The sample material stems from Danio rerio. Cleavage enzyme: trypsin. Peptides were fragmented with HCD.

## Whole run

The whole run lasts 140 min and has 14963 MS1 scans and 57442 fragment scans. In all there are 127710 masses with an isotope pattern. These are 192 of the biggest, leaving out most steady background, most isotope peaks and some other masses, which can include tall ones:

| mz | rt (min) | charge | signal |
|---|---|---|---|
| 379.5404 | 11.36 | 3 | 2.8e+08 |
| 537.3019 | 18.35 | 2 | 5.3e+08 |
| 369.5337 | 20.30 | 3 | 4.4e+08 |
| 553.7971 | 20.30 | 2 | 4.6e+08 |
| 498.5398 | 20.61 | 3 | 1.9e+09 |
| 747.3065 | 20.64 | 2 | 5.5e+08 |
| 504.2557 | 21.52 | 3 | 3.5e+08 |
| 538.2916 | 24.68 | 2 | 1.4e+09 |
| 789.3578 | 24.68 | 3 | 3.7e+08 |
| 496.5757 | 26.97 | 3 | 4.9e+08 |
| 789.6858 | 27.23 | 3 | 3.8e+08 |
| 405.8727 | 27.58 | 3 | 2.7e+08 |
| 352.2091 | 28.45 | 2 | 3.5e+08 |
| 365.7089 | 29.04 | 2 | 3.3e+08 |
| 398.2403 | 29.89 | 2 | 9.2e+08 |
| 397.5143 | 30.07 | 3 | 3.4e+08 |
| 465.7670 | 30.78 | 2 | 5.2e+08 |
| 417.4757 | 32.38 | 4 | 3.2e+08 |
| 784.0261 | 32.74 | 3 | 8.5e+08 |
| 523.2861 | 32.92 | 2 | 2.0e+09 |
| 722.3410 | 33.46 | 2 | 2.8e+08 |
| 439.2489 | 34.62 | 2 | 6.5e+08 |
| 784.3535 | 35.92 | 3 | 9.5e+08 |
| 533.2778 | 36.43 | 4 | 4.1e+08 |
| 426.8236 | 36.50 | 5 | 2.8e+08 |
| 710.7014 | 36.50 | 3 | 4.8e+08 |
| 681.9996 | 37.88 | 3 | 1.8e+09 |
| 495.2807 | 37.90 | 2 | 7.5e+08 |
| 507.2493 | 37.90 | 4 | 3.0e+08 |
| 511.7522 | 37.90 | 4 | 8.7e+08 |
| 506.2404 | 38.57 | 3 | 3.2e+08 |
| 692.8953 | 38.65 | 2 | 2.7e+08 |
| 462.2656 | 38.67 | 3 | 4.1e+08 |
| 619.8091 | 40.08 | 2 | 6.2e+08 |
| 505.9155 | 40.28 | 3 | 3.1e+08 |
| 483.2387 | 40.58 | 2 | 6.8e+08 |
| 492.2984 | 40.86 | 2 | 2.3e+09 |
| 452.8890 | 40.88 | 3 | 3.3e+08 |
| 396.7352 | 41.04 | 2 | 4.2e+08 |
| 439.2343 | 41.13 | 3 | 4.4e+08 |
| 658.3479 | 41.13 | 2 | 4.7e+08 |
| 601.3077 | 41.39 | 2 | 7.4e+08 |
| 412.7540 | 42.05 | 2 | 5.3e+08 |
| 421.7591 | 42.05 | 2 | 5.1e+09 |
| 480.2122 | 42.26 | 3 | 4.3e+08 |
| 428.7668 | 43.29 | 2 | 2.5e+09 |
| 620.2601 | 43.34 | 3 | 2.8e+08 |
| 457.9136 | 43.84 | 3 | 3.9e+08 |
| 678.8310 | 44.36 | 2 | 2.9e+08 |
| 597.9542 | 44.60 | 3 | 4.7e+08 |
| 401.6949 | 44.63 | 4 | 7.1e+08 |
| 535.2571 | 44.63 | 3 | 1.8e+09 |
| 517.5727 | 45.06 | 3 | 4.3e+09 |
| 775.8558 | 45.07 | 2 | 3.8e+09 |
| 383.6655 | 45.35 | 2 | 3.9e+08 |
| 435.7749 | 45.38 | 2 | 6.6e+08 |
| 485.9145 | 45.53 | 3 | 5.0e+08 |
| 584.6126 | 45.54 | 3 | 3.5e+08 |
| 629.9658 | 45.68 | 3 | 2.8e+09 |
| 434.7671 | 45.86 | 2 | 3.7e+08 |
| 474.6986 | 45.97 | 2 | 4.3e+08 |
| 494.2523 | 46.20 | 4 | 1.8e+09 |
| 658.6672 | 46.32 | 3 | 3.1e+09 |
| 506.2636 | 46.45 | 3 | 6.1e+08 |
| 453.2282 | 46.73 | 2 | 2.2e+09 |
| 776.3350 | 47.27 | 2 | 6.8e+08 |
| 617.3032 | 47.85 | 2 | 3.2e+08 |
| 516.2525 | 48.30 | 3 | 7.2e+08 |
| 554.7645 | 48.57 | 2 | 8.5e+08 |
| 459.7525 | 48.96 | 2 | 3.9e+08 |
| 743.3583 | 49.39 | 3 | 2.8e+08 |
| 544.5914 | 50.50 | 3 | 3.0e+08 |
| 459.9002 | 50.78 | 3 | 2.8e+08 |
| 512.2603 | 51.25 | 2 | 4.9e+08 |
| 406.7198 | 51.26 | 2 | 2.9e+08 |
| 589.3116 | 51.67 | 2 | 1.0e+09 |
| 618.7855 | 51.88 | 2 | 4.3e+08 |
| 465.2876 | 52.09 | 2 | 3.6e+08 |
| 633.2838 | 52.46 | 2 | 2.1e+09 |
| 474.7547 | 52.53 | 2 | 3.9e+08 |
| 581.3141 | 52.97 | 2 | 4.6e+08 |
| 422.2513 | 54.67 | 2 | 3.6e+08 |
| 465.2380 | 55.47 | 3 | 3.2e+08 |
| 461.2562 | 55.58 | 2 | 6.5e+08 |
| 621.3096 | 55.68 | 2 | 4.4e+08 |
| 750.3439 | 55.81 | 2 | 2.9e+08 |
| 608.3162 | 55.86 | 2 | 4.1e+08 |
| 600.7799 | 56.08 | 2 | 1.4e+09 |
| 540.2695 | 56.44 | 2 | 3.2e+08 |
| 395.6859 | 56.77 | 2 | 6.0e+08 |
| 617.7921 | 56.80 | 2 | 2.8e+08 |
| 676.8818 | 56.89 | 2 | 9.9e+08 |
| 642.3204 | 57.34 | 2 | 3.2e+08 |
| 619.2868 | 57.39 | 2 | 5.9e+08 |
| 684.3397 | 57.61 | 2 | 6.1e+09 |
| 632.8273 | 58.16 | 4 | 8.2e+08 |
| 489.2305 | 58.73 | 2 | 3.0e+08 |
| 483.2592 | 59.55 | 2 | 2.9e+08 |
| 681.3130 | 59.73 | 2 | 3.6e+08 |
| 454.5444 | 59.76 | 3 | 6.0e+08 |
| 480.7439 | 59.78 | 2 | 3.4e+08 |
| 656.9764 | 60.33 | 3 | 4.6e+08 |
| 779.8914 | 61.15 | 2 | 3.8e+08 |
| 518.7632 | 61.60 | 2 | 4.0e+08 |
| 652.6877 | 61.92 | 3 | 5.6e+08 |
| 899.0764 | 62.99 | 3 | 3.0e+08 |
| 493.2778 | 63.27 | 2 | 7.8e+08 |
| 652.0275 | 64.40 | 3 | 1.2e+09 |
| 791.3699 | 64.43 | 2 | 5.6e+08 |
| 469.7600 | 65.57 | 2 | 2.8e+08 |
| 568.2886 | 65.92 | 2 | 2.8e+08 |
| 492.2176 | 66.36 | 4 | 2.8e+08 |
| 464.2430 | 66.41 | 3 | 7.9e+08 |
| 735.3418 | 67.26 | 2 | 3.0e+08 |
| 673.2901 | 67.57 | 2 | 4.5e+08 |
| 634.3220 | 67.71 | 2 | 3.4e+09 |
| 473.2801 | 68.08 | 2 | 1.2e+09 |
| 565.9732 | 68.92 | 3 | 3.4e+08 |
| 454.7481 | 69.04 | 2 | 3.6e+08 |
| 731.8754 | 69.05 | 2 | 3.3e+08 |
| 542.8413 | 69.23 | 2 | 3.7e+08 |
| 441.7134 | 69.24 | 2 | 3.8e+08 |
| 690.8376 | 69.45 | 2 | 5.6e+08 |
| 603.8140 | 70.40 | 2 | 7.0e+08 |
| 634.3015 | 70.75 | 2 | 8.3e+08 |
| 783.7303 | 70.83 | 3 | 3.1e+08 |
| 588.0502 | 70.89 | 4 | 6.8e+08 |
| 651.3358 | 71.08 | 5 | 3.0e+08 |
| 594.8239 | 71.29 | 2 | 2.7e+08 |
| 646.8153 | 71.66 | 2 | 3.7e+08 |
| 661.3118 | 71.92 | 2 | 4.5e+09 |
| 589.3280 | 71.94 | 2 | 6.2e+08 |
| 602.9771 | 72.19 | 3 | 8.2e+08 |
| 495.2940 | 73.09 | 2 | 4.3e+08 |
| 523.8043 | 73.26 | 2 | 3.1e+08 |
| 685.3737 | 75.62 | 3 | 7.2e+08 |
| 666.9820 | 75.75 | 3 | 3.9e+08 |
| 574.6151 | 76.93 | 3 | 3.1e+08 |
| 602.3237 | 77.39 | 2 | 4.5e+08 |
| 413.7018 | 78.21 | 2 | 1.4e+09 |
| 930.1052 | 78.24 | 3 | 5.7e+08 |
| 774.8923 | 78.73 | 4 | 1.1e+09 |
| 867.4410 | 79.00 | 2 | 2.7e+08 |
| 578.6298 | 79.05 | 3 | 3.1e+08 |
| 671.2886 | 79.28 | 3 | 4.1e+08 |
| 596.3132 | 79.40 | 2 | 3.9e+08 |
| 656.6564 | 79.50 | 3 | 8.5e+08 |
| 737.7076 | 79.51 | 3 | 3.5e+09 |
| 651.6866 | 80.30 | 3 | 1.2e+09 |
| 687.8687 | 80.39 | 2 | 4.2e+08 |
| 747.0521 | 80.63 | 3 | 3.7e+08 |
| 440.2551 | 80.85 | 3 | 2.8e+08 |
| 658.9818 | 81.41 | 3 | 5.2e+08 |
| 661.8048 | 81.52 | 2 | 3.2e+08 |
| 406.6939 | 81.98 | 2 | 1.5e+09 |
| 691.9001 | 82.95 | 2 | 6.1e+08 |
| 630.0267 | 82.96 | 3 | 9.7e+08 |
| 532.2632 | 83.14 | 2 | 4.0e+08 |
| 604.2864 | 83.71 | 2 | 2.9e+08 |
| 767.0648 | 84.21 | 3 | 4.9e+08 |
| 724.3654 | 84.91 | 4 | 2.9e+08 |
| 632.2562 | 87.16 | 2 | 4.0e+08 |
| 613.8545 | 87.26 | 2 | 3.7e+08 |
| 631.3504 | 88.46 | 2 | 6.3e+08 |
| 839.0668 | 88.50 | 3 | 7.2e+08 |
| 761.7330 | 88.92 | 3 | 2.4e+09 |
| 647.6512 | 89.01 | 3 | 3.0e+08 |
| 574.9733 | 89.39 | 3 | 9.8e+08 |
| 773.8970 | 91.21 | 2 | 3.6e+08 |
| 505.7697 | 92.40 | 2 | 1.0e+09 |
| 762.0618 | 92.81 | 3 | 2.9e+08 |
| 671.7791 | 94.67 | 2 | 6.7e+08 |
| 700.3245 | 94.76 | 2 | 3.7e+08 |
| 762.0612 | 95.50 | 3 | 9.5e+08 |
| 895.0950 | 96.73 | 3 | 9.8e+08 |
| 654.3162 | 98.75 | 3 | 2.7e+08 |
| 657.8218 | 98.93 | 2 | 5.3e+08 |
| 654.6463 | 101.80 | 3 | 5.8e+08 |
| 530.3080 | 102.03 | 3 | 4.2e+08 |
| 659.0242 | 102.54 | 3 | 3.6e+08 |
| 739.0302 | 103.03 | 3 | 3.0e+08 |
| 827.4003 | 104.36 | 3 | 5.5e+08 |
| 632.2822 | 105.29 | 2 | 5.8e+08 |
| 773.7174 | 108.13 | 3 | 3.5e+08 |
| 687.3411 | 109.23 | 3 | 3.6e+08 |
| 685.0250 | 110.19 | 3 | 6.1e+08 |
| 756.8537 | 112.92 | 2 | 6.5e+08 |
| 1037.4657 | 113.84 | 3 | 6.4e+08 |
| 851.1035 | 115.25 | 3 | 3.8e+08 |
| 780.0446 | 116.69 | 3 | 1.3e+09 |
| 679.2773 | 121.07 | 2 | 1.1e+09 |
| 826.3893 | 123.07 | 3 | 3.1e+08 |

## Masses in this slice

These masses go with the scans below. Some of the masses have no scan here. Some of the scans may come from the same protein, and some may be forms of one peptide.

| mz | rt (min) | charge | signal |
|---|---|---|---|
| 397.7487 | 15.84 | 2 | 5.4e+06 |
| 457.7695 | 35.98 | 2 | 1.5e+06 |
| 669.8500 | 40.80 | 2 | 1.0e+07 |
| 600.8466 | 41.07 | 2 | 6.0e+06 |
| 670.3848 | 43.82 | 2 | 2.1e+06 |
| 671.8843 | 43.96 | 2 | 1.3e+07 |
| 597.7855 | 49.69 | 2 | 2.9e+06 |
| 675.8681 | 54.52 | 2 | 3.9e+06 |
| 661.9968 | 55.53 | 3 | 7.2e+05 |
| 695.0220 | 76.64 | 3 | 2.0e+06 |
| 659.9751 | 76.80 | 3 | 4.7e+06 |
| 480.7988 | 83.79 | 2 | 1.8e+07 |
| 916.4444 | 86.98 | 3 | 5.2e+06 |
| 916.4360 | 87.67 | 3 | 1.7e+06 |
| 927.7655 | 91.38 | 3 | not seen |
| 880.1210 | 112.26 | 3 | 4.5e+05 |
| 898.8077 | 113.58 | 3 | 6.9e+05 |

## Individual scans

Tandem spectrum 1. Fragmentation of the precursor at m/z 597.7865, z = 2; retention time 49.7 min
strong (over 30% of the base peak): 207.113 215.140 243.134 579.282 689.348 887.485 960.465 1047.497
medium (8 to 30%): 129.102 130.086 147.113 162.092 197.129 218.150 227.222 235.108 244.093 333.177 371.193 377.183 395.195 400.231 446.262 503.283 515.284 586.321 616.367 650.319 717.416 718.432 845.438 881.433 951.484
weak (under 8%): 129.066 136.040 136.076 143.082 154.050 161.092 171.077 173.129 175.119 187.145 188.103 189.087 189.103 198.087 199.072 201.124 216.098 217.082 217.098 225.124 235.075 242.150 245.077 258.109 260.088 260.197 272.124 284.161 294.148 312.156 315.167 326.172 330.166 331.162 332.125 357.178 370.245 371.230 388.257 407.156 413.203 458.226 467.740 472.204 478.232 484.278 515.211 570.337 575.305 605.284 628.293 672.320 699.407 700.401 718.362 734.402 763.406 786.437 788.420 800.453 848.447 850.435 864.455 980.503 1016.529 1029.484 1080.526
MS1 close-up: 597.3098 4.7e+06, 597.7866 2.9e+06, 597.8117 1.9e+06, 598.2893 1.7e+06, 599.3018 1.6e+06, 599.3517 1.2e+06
Candidate: FSDGVNELDAK
Confidence in the match: 0.99
Protein: Choline transporter-like protein 2 isoform X1 (zgc:63569, A0AC58IDA8)
Fragment matches:
207.113,a2
960.465,y9
1047.497,y10
689.348,y6
845.438,y8
147.113,y1
218.150,y2
129.102,y1-H2O
235.108,b2
333.177,y3
446.262,y4
130.086,y1-NH3
575.305,y5
788.420,y7
357.178,int. NEL
260.088,int. SDG
472.204,int. NELD
1029.484,y10-H2O
217.098,b2-H2O
407.156,b4
332.125,b3-H2O
272.124,int. DGV
315.167,y3-H2O
672.320,y6-NH3
201.124,y2-NH3

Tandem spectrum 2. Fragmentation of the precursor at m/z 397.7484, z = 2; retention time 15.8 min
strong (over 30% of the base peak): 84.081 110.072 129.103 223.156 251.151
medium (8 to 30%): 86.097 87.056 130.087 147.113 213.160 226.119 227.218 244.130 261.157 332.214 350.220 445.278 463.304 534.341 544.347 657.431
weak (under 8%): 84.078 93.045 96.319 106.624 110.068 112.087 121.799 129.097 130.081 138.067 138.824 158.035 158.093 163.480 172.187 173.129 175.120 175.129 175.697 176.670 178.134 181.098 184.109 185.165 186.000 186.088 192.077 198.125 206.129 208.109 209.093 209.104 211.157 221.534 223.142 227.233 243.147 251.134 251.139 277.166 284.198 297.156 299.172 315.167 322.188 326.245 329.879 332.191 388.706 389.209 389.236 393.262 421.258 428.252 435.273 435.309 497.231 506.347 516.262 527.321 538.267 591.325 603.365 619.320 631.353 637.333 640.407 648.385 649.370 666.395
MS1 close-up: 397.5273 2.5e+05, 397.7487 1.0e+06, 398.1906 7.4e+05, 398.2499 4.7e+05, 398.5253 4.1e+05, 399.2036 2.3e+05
Candidate: HLVLANK
Confidence in the match: 0.99
Protein: Receptor-type tyrosine-protein phosphatase C isoform X1 (ptprc, A0AC58II58)
Fragment matches:
110.072,imm(H)
129.103,y1-H2O
251.151,b2
223.156,a2
84.081,imm(K-NH3)
147.113,y1
350.220,b3
130.087,y1-NH3
544.347,y5
463.304,b4
261.157,y2
534.341,b5
213.160,int. LV
86.097,imm(L/I)
657.431,y6
445.278,y4
244.130,y2-NH3
87.056,imm(N)
185.165,int. LV-CO
332.191,y3
315.167,y3-NH3
326.245,int. LVL
284.198,int. VLA
648.385,b6
389.236,precursor-NH3++
506.347,a5
223.142,y4++
435.309,a4
158.093,int. AN-CO
186.088,int. AN
299.172,int. LAN
631.353,b6-NH3
640.407,y6-NH3
243.147,y2-H2O
527.321,y5-NH3
428.252,y4-NH3

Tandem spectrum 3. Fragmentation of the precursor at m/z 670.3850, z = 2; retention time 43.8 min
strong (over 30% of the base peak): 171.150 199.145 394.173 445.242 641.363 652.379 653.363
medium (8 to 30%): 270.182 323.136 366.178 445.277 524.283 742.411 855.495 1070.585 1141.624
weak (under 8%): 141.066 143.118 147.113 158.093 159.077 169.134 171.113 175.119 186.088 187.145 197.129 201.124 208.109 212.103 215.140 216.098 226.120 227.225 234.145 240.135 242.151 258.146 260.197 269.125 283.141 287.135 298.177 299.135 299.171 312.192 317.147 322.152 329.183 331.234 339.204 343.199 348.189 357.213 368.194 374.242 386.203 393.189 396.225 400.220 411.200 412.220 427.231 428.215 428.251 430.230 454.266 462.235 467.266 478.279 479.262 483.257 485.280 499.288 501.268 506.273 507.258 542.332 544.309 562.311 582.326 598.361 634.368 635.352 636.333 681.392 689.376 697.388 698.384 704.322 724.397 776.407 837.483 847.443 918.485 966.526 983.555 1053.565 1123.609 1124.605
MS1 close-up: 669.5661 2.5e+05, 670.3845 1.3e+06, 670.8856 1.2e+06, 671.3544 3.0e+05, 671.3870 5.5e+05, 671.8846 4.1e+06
Candidate: VVASQLTPVPNSK
Confidence in the match: 0.99
Protein: Uncharacterized isoform X1 (LOC131384668, A0AC58J554)
Fragment matches:
445.242,y4
171.150,a2
641.363,y6
199.145,b2
742.411,y7
1141.624,y11
855.495,y8
1070.585,y10
270.182,b3
216.098,int. SQ
287.135,int. ASQ
234.145,y2
428.215,y4-NH3
212.103,int. PN
147.113,y1
269.125,int. ASQ-H2O
400.220,int. ASQL
983.555,y9
427.231,y4-H2O
966.526,y9-NH3
299.135,int. PNS
428.251,y8++
329.183,int. SQL
159.077,int. AS
171.113,int. VA
1124.605,y11-NH3
197.129,int. PV
544.309,y5
348.189,y3
1123.609,y11-H2O
386.203,int. VASQ
357.213,b4
598.361,b6
837.483,y8-H2O
724.397,y7-H2O
169.134,int. PV-CO
467.266,b5-H2O
562.311,y11-H2O++
430.230,int. SQLT
242.151,int. QL
339.204,b4-H2O
258.146,int. VAS
215.140,int. LT
298.177,int. TPV
141.066,int. AS-H2O
187.145,int. LT-CO
312.192,int. LTP
681.392,b7-H2O
143.118,int. VA-CO
1053.565,y10-NH3
343.199,int. QLT
240.135,int. VAS-H2O

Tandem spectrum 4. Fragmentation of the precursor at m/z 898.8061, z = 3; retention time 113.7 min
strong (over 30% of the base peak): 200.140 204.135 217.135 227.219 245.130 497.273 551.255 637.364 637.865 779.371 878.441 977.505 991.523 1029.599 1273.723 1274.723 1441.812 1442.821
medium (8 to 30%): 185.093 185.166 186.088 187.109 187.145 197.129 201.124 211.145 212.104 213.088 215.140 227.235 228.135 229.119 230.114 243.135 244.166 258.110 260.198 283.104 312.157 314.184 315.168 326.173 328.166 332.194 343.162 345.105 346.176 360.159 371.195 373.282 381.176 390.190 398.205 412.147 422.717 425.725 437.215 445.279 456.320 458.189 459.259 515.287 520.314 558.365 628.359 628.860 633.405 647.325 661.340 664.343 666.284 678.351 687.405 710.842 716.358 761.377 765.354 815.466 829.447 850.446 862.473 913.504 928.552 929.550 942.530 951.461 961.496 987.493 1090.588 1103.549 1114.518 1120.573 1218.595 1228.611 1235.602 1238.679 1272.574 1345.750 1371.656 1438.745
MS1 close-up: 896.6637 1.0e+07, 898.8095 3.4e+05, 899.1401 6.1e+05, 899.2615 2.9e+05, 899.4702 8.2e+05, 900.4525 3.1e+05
Candidate: QVTSVYTTQTGSPAPFTLQELLQGK
Confidence in the match: 0.99
Protein: Uncharacterized isoform X1 (LOC131384668, A0AC58J554)
Fragment matches:
1274.723,y11 iso1
1273.723,y11
637.865,y11++ iso1
1442.821,y13 iso1
200.140,a2
204.135,y2
637.364,y11++
1029.599,y9
497.273,b5-H2O
1441.812,y13
228.135,b2
445.279,y4
815.466,y7
687.405,y6
332.194,y3
346.176,int. PFT
315.168,y3-NH3
328.166,int. PFT-H2O
312.157,b3-NH3
398.205,b4-H2O
628.860,y11-H2O++ iso1
929.550,y8 iso1
314.184,y3-H2O
558.365,y5
371.195,int. LQE
343.162,int. TGSP
928.552,y8
678.351,b6
515.287,b5
187.109,y2-NH3
628.359,y11-H2O++
1235.602,b12-H2O
459.259,int. PFTL

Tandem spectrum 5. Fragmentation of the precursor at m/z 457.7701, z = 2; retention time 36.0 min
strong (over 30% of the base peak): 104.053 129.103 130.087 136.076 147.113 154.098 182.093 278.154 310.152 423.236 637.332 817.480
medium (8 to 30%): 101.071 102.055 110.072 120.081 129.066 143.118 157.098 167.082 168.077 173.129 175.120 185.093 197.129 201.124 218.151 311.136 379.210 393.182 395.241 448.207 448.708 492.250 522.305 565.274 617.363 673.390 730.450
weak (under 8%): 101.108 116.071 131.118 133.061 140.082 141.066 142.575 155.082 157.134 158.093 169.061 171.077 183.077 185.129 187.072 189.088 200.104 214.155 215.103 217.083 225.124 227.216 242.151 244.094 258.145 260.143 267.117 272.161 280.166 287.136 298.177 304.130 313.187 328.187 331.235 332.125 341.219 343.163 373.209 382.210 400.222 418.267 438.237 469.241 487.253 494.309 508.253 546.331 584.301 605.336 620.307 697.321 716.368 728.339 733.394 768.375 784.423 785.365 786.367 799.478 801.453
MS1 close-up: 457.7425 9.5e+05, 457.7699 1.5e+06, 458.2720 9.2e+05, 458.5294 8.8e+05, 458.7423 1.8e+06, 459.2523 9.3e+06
Candidate: PSLAQSIAK
Confidence in the match: 0.99
Protein: DNA topoisomerase 3-beta-1 (top3b, A0ACD6B6B7)
Fragment matches:
147.113,y1
129.103,y1-H2O
130.087,y1-NH3
817.480,y8
185.093,b2
157.098,a2
730.450,y7
617.363,y6
101.071,imm(Q)
218.151,y2
201.124,y2-NH3
167.082,b2-H2O
418.267,y4
331.235,y3
280.166,b3-H2O
546.331,y5
584.301,b6
400.222,int. SLAQ
101.108,imm(K)
298.177,b3
272.161,int. SLA
287.136,int. AQS
313.187,int. LAQ
799.478,y8-H2O

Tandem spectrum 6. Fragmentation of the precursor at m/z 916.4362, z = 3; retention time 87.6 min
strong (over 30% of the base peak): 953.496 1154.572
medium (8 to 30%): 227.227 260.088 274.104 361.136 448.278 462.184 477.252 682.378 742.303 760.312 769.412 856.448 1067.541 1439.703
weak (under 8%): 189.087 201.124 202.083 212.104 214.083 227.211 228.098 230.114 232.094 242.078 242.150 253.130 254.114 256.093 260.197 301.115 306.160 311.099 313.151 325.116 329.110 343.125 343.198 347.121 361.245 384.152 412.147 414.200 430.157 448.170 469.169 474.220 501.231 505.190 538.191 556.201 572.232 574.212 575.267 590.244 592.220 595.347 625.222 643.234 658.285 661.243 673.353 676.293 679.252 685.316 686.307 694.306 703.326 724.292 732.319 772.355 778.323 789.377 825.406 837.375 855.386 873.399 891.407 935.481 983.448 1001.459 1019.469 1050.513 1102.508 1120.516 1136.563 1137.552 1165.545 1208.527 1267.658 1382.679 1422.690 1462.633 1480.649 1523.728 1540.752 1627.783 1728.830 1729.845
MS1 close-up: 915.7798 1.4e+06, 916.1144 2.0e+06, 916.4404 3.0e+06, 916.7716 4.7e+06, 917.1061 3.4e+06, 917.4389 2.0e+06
Candidate: DGSSTGSSVLQTSTGDISNPSSSFSTLK
Confidence in the match: 0.99
Protein: Uncharacterized isoform X1 (LOC131384668, A0AC58J554)
Fragment matches:
953.496,y9
1154.572,y11
1067.541,y10
477.252,y9++
856.448,y8
760.312,b9-H2O
769.412,y7
448.278,y4
274.104,int. TGD
1439.703,y14
682.378,y6
260.088,b3
361.136,int. STGD
242.078,b3-H2O
329.110,b4-H2O
242.150,int. LQ
873.399,b10-H2O
1267.658,y12
778.323,b9
595.347,y5
891.407,b10
1540.752,y15
430.157,b5-H2O
661.243,b8-H2O
1120.516,b12
361.245,y3
1382.679,y13
1627.783,y16
574.212,b7-H2O
1019.469,b11
935.481,y9-H2O
201.124,int. IS
1480.649,b16
1137.552,y11-NH3
232.094,a3
260.197,y2
202.083,int. SN
1102.508,b12-H2O
212.104,int. NP
1136.563,y11-H2O
679.252,b8
1001.459,b11-H2O
230.114,int. QT
592.220,b7
189.087,int. ST
1422.690,y14-NH3
1729.845,y17 iso1
448.170,b5
1728.830,y17
505.190,b6
1523.728,y15-NH3
1462.633,b16-H2O
1050.513,y10-NH3
256.093,int. TGD-H2O
343.198,int. LQT
347.121,b4

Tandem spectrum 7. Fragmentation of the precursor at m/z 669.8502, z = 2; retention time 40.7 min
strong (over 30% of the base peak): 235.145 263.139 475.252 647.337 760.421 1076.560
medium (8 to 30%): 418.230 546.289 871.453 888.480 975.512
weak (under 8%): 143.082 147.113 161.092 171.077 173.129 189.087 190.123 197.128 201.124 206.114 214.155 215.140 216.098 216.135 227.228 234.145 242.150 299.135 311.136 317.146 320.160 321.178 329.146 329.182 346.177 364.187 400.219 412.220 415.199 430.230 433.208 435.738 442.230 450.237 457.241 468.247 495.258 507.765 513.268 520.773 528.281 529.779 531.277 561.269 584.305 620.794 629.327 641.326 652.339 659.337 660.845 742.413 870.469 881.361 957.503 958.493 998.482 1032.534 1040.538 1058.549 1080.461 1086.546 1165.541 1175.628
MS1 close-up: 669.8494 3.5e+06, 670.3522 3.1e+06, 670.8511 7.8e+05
Candidate: YVTSQLTAGPSSK
Confidence in the match: 0.99
Protein: Uncharacterized isoform X1 (LOC131384668, A0AC58J554)
Fragment matches:
235.145,a2
1076.560,y11
647.337,y7
475.252,y5
263.139,b2
760.421,y8
546.289,y6
975.512,y10
418.230,y4
888.480,y9
871.453,y9-NH3
364.187,b3
1058.549,y11-H2O
317.146,int. TSQ
234.145,y2
216.098,int. SQ
435.738,y9-H2O++
1175.628,y12
147.113,y1
189.087,int. TS
171.077,int. TS-H2O
201.124,int. VT
299.135,int. TSQ-H2O
161.092,int. TS-CO
457.241,y5-H2O
346.177,b3-H2O
629.327,y7-H2O
957.503,y10-H2O
430.230,int. TSQL
742.413,y8-H2O
433.208,b4-H2O
870.469,y9-H2O
321.178,y3
958.493,y10-NH3
400.219,y4-H2O
242.150,int. QL
561.269,b5-H2O
216.135,y2-H2O
329.182,int. SQL
660.845,precursor-H2O++
173.129,int. VT-CO
329.146,int. GPSS
529.779,y11-H2O++
197.128,int. LT-H2O
214.155,int. QL-CO
215.140,int. LT
528.281,y6-H2O

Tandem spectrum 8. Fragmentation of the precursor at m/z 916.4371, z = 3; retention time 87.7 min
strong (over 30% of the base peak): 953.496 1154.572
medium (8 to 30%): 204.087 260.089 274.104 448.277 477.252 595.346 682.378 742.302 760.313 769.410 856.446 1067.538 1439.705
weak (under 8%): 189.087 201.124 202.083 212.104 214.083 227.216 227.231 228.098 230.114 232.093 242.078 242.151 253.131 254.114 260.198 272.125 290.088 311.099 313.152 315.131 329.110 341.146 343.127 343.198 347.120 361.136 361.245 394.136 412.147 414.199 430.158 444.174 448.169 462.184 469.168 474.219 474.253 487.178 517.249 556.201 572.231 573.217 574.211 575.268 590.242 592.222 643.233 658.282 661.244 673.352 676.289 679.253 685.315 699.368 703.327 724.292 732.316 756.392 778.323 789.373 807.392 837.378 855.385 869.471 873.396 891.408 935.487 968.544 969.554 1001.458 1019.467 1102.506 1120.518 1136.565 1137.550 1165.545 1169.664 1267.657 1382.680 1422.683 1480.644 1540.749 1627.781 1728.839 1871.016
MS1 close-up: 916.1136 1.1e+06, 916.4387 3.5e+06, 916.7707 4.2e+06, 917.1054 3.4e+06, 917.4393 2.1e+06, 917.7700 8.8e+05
The same precursor as scan 6 and at about the same time. Shared peaks include scan 6's y10, y11, y12, y13, y14, y15, y16 and y17.
Candidate: DGSSTGSSVLQTSTGDISNPSSSFSTLK
Confidence in the match: 0.99
Protein: Uncharacterized isoform X1 (LOC131384668, A0AC58J554)
Fragment matches:
953.496,y9
1154.572,y11
477.252,y9++
1067.538,y10
769.410,y7
856.446,y8
760.313,b9-H2O
448.277,y4
1439.705,y14
682.378,y6
274.104,int. TGD
260.089,b3
595.346,y5
778.323,b9
891.408,b10
1267.657,y12
1019.467,b11
242.078,b3-H2O
361.136,int. STGD
661.244,b8-H2O
329.110,b4-H2O
242.151,int. LQ
430.158,b5-H2O
873.396,b10-H2O
1120.518,b12
201.124,int. IS
935.487,y9-H2O
361.245,y3
189.087,int. ST
260.198,y2
1137.550,y11-NH3
574.211,b7-H2O
1540.749,y15
1382.680,y13
232.093,a3
1627.781,y16
212.104,int. NP
1728.839,y17
230.114,int. QT
1480.644,b16
343.198,int. LQT
592.222,b7
202.083,int. SN
1136.565,y11-H2O
487.178,b6-H2O
1102.506,b12-H2O
254.114,int. PSS-H2O
448.169,b5
1001.458,b11-H2O
679.253,b8
272.125,int. PSS
1422.683,y14-NH3
347.120,b4

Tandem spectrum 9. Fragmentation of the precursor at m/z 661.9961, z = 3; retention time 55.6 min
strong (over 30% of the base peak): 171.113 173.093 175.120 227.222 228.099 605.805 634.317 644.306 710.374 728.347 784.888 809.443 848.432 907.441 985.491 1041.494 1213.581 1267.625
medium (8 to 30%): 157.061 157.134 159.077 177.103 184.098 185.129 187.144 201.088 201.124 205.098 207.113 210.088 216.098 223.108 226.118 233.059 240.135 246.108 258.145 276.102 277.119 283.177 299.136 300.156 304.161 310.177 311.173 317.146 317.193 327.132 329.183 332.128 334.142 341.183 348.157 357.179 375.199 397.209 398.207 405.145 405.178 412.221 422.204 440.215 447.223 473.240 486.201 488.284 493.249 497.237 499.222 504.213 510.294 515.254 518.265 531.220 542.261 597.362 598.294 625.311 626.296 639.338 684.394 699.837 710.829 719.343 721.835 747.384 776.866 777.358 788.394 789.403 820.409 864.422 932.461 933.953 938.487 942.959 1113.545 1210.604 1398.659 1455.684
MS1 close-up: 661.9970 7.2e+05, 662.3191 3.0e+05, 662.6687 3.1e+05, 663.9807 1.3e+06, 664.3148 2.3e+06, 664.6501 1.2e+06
Candidate: VASSALGMGPQHTMQIAER
Confidence in the match: 0.99
Protein: DNA topoisomerase 3-beta-1 (top3b, A0ACD6B6B7)
Fragment matches:
728.347,y13++
634.317,y11++
171.113,b2
848.432,y7
985.491,y8
784.888,y14++
1267.625,y11
907.441,y17++
228.099,int. ASS-H2O
175.120,y1
605.805,y10++
747.384,y6
240.135,b3-H2O
246.108,int. ASS
1210.604,y10
820.409,y15++
699.837,y12++
258.145,b3
1455.684,y13
942.959,y18++
719.343,y13-H2O++
375.199,y3
329.183,int. SALG
493.249,y8++
488.284,y4
1113.545,y9
625.311,y11-H2O++
1398.659,y12
304.161,y2
317.146,int. ASSA
398.207,b5-H2O
933.953,y18-H2O++

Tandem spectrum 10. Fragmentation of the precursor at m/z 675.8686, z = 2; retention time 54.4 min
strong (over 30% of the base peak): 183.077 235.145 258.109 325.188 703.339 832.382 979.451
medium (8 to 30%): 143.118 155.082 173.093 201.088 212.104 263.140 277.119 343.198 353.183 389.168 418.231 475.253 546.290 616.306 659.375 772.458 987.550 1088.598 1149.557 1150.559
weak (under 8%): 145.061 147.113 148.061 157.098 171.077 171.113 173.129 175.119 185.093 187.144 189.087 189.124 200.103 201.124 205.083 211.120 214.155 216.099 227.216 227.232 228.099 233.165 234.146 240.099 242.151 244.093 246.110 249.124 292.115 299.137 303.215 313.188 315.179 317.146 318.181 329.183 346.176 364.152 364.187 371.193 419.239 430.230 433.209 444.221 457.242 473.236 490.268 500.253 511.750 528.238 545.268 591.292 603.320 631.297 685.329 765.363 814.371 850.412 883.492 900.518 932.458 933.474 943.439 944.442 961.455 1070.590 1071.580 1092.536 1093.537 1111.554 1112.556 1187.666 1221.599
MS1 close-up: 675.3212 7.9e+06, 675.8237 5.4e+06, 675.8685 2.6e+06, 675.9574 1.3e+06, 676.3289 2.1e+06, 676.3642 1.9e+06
Candidate: YVTSQLIAGPSSK
Confidence in the match: 0.99
Protein: a variant or close relative of Uncharacterized isoform X1 (LOC131384668, A0AC58J554)
Fragment matches:
235.145,a2
1088.598,y11
546.290,y6
475.253,y5
659.375,y7
263.140,b2
772.458,y8
987.550,y10
418.231,y4
430.230,int. TSQL
900.518,y9
317.146,int. TSQ
242.151,int. IAG
364.187,b3
234.146,y2
883.492,y9-NH3
329.183,int. SQL
299.137,int. TSQ-H2O
147.113,y1
457.242,y5-H2O
1187.666,y12
1070.590,y11-H2O
1071.580,y11-NH3
346.176,b3-H2O
433.209,b4-H2O
Likely also present: EAGIFESARPSGE [z=2] - y1 148.061, b2 201.088, y2 205.083, b3 258.109, y3 292.115, b4 371.193, y4 389.168, y5 545.268, y6 616.306, y7 703.339, y8 832.382, y9 979.451, y10 1092.536, y11 1149.557

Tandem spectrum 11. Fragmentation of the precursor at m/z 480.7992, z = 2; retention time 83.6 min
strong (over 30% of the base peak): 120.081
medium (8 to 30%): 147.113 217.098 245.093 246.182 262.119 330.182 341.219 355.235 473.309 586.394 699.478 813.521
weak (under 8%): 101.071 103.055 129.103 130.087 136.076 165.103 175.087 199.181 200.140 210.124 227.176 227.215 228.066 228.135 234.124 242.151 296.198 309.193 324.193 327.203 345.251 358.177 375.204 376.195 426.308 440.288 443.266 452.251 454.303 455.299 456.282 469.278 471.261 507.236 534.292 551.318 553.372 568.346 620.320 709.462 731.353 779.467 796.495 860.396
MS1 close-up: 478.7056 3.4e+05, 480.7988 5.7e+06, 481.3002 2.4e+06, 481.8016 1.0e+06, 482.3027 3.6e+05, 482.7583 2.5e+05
Candidate: FNLLQVVK
Confidence in the match: 0.99
Protein: Uncharacterized isoform X1 (LOC131384668, A0AC58J554)
Fragment matches:
120.081,imm(F)
262.119,b2
699.478,y6
586.394,y5
813.521,y7
147.113,y1
473.309,y4
245.093,b2-NH3
355.235,int. LLQ
246.182,y2
341.219,int. NLL
345.251,y3
796.495,y7-NH3
130.087,y1-NH3
242.151,int. LQ
228.135,int. NL
456.282,y4-NH3
129.103,y1-H2O
454.303,int. LLQV
234.124,a2
200.140,int. NL-CO
455.299,y4-H2O
101.071,imm(Q)
375.204,b3
469.278,int. NLLQ
327.203,int. QVV
440.288,int. LQVV
227.176,int. LL
199.181,int. LL-CO
358.177,b3-NH3
471.261,b4-NH3

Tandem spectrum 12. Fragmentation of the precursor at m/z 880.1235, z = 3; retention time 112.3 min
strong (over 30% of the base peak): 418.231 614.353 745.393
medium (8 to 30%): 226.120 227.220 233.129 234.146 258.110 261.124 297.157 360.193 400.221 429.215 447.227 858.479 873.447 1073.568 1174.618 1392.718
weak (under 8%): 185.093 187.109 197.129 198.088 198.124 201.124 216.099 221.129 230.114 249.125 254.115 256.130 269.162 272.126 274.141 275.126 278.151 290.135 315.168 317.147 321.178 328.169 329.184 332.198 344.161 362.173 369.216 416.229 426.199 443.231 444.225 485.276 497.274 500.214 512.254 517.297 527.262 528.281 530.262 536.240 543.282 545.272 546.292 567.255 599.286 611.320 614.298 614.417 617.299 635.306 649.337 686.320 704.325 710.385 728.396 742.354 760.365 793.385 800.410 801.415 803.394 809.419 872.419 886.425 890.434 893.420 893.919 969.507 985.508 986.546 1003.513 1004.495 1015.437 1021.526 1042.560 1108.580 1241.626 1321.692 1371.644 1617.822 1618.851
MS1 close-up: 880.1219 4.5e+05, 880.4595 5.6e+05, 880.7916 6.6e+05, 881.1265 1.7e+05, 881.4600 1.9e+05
Candidate: SSTPYVSVSLPQAFTSQLMPVPSSK
Confidence in the match: 0.99
Protein: a variant or close relative of Uncharacterized isoform X1 (LOC131384668, A0AC58J554)
Fragment matches:
418.231,y4
614.353,y6
745.393,y7
226.120,int. PQ
261.124,int. PY
297.157,int. PQA
858.479,y8
1073.568,y10
360.193,int. PYV
1174.618,y11
233.129,int. PY-CO
400.221,y4-H2O
234.146,y2
258.110,b3-H2O
447.227,int. PYVS
1392.718,y13
986.546,y9
1617.822,y15
216.099,int. SQ
617.299,b6-H2O
635.306,b6
809.419,y15++
444.225,int. PQAF
1321.692,y12
321.178,y3
969.507,y9-NH3
256.130,int. SVS-H2O
545.272,int. PQAFT
528.281,y10-H2O++
536.240,b5
197.129,int. PV
517.297,y5
254.115,int. PSS-H2O
187.109,int. VS
803.394,b8-H2O
704.325,b7-H2O
328.169,int. MPV
185.093,int. PS
272.126,int. PSS
546.292,int. PYVSV
1003.513,b10-H2O
198.124,int. PQ-CO
329.184,int. SQL
317.147,int. TSQ
1021.526,b10
221.129,int. FT-CO
344.161,int. TPY-H2O
201.124,int. SL
274.141,int. SVS
362.173,int. TPY
800.410,y15-H2O++
198.088,int. SQ-H2O
890.434,b9-H2O
249.125,int. FT

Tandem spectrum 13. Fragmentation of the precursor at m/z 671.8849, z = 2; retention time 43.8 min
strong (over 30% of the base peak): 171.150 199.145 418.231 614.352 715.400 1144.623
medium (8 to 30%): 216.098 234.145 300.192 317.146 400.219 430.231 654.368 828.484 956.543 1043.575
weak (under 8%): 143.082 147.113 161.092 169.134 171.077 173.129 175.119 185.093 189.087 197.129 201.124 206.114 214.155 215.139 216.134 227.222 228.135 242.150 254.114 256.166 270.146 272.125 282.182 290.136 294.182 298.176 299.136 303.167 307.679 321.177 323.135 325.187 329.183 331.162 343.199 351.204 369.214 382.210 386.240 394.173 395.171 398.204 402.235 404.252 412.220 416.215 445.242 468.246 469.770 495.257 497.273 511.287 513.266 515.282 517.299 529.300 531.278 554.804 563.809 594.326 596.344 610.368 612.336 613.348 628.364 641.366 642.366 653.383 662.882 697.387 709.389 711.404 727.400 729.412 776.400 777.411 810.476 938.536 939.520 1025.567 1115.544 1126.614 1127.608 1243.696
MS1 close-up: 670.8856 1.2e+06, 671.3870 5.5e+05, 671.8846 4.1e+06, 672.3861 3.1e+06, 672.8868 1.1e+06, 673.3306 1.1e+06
Candidate: VVTSQLTPVPSSK
Confidence in the match: 0.99
Protein: Uncharacterized isoform X1 (LOC131384668, A0AC58J554)
Fragment matches:
418.231,y4
171.150,a2
614.352,y6
715.400,y7
199.145,b2
1144.623,y11
828.484,y8
1043.575,y10
317.146,int. TSQ
300.192,b3
400.219,y4-H2O
956.543,y9
430.231,int. TSQL
234.145,y2
216.098,int. SQ
939.520,y9-NH3
299.136,int. TSQ-H2O
469.770,y9-H2O++
201.124,int. VT
189.087,int. TS
321.177,y3
171.077,int. TS-H2O
197.129,int. PV
369.214,b4-H2O
416.215,int. VTSQ
161.092,int. TS-CO
282.182,b3-H2O
1127.608,y11-H2O iso1
810.476,y8-H2O
515.282,b5
1126.614,y11-H2O
517.299,y5
329.183,int. SQL
497.273,b5-H2O
169.134,int. PV-CO
147.113,y1
697.387,y7-H2O
242.150,int. QL
711.404,b7-H2O
272.125,int. PSS
254.114,int. PSS-H2O
628.364,b6
216.134,y2-H2O
298.176,int. TPV
1025.567,y10-H2O
468.246,int. PVPSS
938.536,y9-H2O
343.199,int. QLT
325.187,int. QLT-H2O
173.129,int. VT-CO
185.093,int. PS
563.809,y11-H2O++
214.155,int. QL-CO
1243.696,y12
303.167,y3-H2O
215.139,int. LT
294.182,int. PVP
307.679,y6++
596.344,y6-H2O
729.412,b7
662.882,precursor-H2O++
613.348,y12-H2O++

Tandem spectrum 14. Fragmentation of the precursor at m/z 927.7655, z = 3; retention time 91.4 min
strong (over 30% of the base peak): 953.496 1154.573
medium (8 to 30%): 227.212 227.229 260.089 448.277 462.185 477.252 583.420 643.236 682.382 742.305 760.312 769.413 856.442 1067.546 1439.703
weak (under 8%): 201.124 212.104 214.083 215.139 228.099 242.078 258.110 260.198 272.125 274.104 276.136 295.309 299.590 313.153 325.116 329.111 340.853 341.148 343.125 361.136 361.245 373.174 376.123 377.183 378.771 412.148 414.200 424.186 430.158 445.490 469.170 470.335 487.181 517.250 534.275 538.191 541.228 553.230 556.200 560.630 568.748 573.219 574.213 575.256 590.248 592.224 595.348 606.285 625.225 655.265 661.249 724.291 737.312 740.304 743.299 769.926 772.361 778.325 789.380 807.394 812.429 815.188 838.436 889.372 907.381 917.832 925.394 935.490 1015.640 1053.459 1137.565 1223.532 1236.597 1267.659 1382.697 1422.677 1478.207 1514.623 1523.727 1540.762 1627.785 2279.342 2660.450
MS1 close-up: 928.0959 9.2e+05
Candidate: DGSSTGSSVFQTSTGDISNPSSSFSTLK
Confidence in the match: 0.99
Protein: a variant or close relative of Uncharacterized isoform X1 (LOC131384668, A0AC58J554)
Fragment matches:
953.496,y9
1154.573,y11
477.252,y9++
1067.546,y10
856.442,y8
448.277,y4
769.413,y7
1439.703,y14
760.312,b9-H2O
260.089,b3
682.382,y6
274.104,int. TGD
242.078,b3-H2O
276.136,int. FQ
935.490,y9-H2O
595.348,y5
1267.659,y12
361.136,int. STGD
201.124,int. IS
377.183,int. FQT
260.198,y2
430.158,b5-H2O
361.245,y3
329.111,b4-H2O
907.381,b10-H2O
1523.727,y15-NH3
925.394,b10
1514.623,b16
212.104,int. NP
661.249,b8-H2O
1627.785,y16
1540.762,y15
1382.697,y13
1053.459,b11
487.181,b6-H2O
1422.677,y14-NH3
574.213,b7-H2O
838.436,y8-H2O
272.125,int. PSS
778.325,b9
373.174,int. GDIS
1223.532,b13-H2O
592.224,b7
534.275,y10++
215.139,int. TL

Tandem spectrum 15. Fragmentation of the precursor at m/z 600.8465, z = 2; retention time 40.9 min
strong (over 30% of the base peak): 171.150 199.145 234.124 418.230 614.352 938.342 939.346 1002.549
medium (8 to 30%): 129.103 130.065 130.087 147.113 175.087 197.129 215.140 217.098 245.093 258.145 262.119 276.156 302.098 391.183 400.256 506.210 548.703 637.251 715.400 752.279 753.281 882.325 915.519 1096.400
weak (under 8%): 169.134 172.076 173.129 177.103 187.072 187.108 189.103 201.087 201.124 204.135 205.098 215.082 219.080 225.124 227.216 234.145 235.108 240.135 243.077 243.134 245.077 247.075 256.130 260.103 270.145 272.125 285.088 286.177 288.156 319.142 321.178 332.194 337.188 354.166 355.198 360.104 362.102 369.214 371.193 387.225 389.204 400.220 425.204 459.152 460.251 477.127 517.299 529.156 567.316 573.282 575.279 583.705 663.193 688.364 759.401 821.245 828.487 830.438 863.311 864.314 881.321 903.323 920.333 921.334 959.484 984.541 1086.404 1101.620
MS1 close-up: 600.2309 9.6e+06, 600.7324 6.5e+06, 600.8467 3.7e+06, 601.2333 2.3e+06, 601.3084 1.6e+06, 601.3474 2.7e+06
Candidate: VVSSLTPVPSSK
Confidence in the match: 0.99
Protein: Uncharacterized isoform X1 (LOC131384668, A0AC58J554)
Fragment matches:
171.150,a2
418.230,y4
1002.549,y10
614.352,y6
199.145,b2
715.400,y7
147.113,y1
129.103,y1-H2O
915.519,y9
130.087,y1-NH3
400.220,y4-H2O
270.145,int. SSL-H2O
389.204,int. SSLT
828.487,y8
984.541,y10-H2O
371.193,int. VPSS
286.177,b3
355.198,b4-H2O
234.145,y2
272.125,int. PSS
288.156,int. SSL
1101.620,y11
321.178,y3
517.299,y5
387.225,int. VSSL
Likely also present: NFGEDMDDEK [z=2] - b2 262.119, y2 276.156, b3 319.142, y3 391.183, y4 506.210, y5 637.251, y6 752.279, y7 881.321, y8 938.342

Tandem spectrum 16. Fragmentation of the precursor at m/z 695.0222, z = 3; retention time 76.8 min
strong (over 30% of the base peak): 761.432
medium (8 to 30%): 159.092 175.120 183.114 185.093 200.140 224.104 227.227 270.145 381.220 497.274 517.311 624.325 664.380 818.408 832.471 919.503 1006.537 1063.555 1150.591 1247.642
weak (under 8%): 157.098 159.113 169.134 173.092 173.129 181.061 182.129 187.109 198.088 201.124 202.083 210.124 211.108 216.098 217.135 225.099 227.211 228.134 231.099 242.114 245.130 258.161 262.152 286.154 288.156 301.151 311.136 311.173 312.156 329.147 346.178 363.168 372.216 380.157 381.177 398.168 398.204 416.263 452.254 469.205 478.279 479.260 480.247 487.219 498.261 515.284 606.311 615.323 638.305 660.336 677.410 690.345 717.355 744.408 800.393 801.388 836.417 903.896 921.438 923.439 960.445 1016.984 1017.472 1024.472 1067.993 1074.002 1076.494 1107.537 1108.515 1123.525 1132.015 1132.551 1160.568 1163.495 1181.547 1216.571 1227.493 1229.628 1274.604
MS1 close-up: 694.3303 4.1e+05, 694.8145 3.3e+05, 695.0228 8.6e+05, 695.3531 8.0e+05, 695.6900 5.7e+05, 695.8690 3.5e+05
Candidate: QVTSVYGTPSGSSAPFTLQR
Confidence in the match: 0.99
Protein: Uncharacterized isoform X1 (LOC131384668, A0AC58J554)
Fragment matches:
761.432,y6
1150.591,y11
175.120,y1
1063.555,y10
832.471,y7
381.220,y6++
1247.642,y12
919.503,y8
200.140,a2
664.380,y5
497.274,b5-H2O
517.311,y4
224.104,int. PSG-H2O
270.145,int. VTS-H2O
1006.537,y9
624.325,y12++
183.114,int. VT-H2O
818.408,b8-H2O
185.093,int. PS
157.098,int. PS-CO
228.134,b2
836.417,b8
329.147,int. PSGS
217.135,int. PF-CO
173.129,int. VT-CO
312.156,b3-NH3
398.204,b4-H2O
487.219,int. PSGSSA
660.336,b6-H2O
515.284,b5
311.173,b3-H2O
245.130,int. PF
744.408,y6-NH3
416.263,y3
201.124,int. VT
717.355,b7-H2O
1229.628,y12-H2O
211.108,b2-NH3
242.114,int. PSG
372.216,y6-H2O++
187.109,int. SV
346.178,int. PFT
615.323,y12-H2O++
288.156,int. VTS
498.261,b5-NH3
286.154,y2-NH3
210.124,b2-H2O
159.113,int. SV-CO

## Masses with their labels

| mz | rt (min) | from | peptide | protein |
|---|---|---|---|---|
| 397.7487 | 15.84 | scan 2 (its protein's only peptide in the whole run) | HLVLANK | ptprc (rests on one peptide) |
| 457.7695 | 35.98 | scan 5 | PSLAQSIAK | top3b |
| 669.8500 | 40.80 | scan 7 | YVTSQLTAGPSSK | Uncharacterized isoform X1 (A0AC58J554) |
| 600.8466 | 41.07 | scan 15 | VVSSLTPVPSSK | Uncharacterized isoform X1 (A0AC58J554) |
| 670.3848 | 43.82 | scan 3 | VVASQLTPVPNSK | Uncharacterized isoform X1 (A0AC58J554) |
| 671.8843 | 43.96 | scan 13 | VVTSQLTPVPSSK | Uncharacterized isoform X1 (A0AC58J554) |
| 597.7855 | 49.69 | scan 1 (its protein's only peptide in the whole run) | FSDGVNELDAK | Choline transporter-like protein 2 isoform X1 (A0AC58IDA8) (rests on one peptide) |
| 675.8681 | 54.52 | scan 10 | YVTSQLIAGPSSK | a variant or close relative of Uncharacterized isoform X1 (A0AC58J554) |
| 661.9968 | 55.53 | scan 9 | VASSALGMGPQHTMQIAER | top3b |
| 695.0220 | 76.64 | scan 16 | QVTSVYGTPSGSSAPFTLQR | Uncharacterized isoform X1 (A0AC58J554) |
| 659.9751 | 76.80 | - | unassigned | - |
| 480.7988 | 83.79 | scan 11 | FNLLQVVK | Uncharacterized isoform X1 (A0AC58J554) |
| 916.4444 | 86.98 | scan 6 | DGSSTGSSVLQTSTGDISNPSSSFSTLK | Uncharacterized isoform X1 (A0AC58J554) |
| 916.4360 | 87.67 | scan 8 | DGSSTGSSVLQTSTGDISNPSSSFSTLK | Uncharacterized isoform X1 (A0AC58J554) |
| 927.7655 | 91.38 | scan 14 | DGSSTGSSVFQTSTGDISNPSSSFSTLK | a variant or close relative of Uncharacterized isoform X1 (A0AC58J554) |
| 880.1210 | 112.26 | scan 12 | SSTPYVSVSLPQAFTSQLMPVPSSK | a variant or close relative of Uncharacterized isoform X1 (A0AC58J554) |
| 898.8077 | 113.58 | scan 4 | QVTSVYTTQTGSPAPFTLQELLQGK | Uncharacterized isoform X1 (A0AC58J554) |

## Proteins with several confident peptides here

- Scans 3, 4, 6, 7, 8, 10, 11, 12, 13, 14, 15 and 16: 11 peptides of Uncharacterized isoform X1 (LOC131384668, A0AC58J554) or of its close relatives.
- Scans 5 and 9: 2 peptides of DNA topoisomerase 3-beta-1 (top3b, A0ACD6B6B7). These scans cover residues 11-19 and 309-327 of its 861 residues.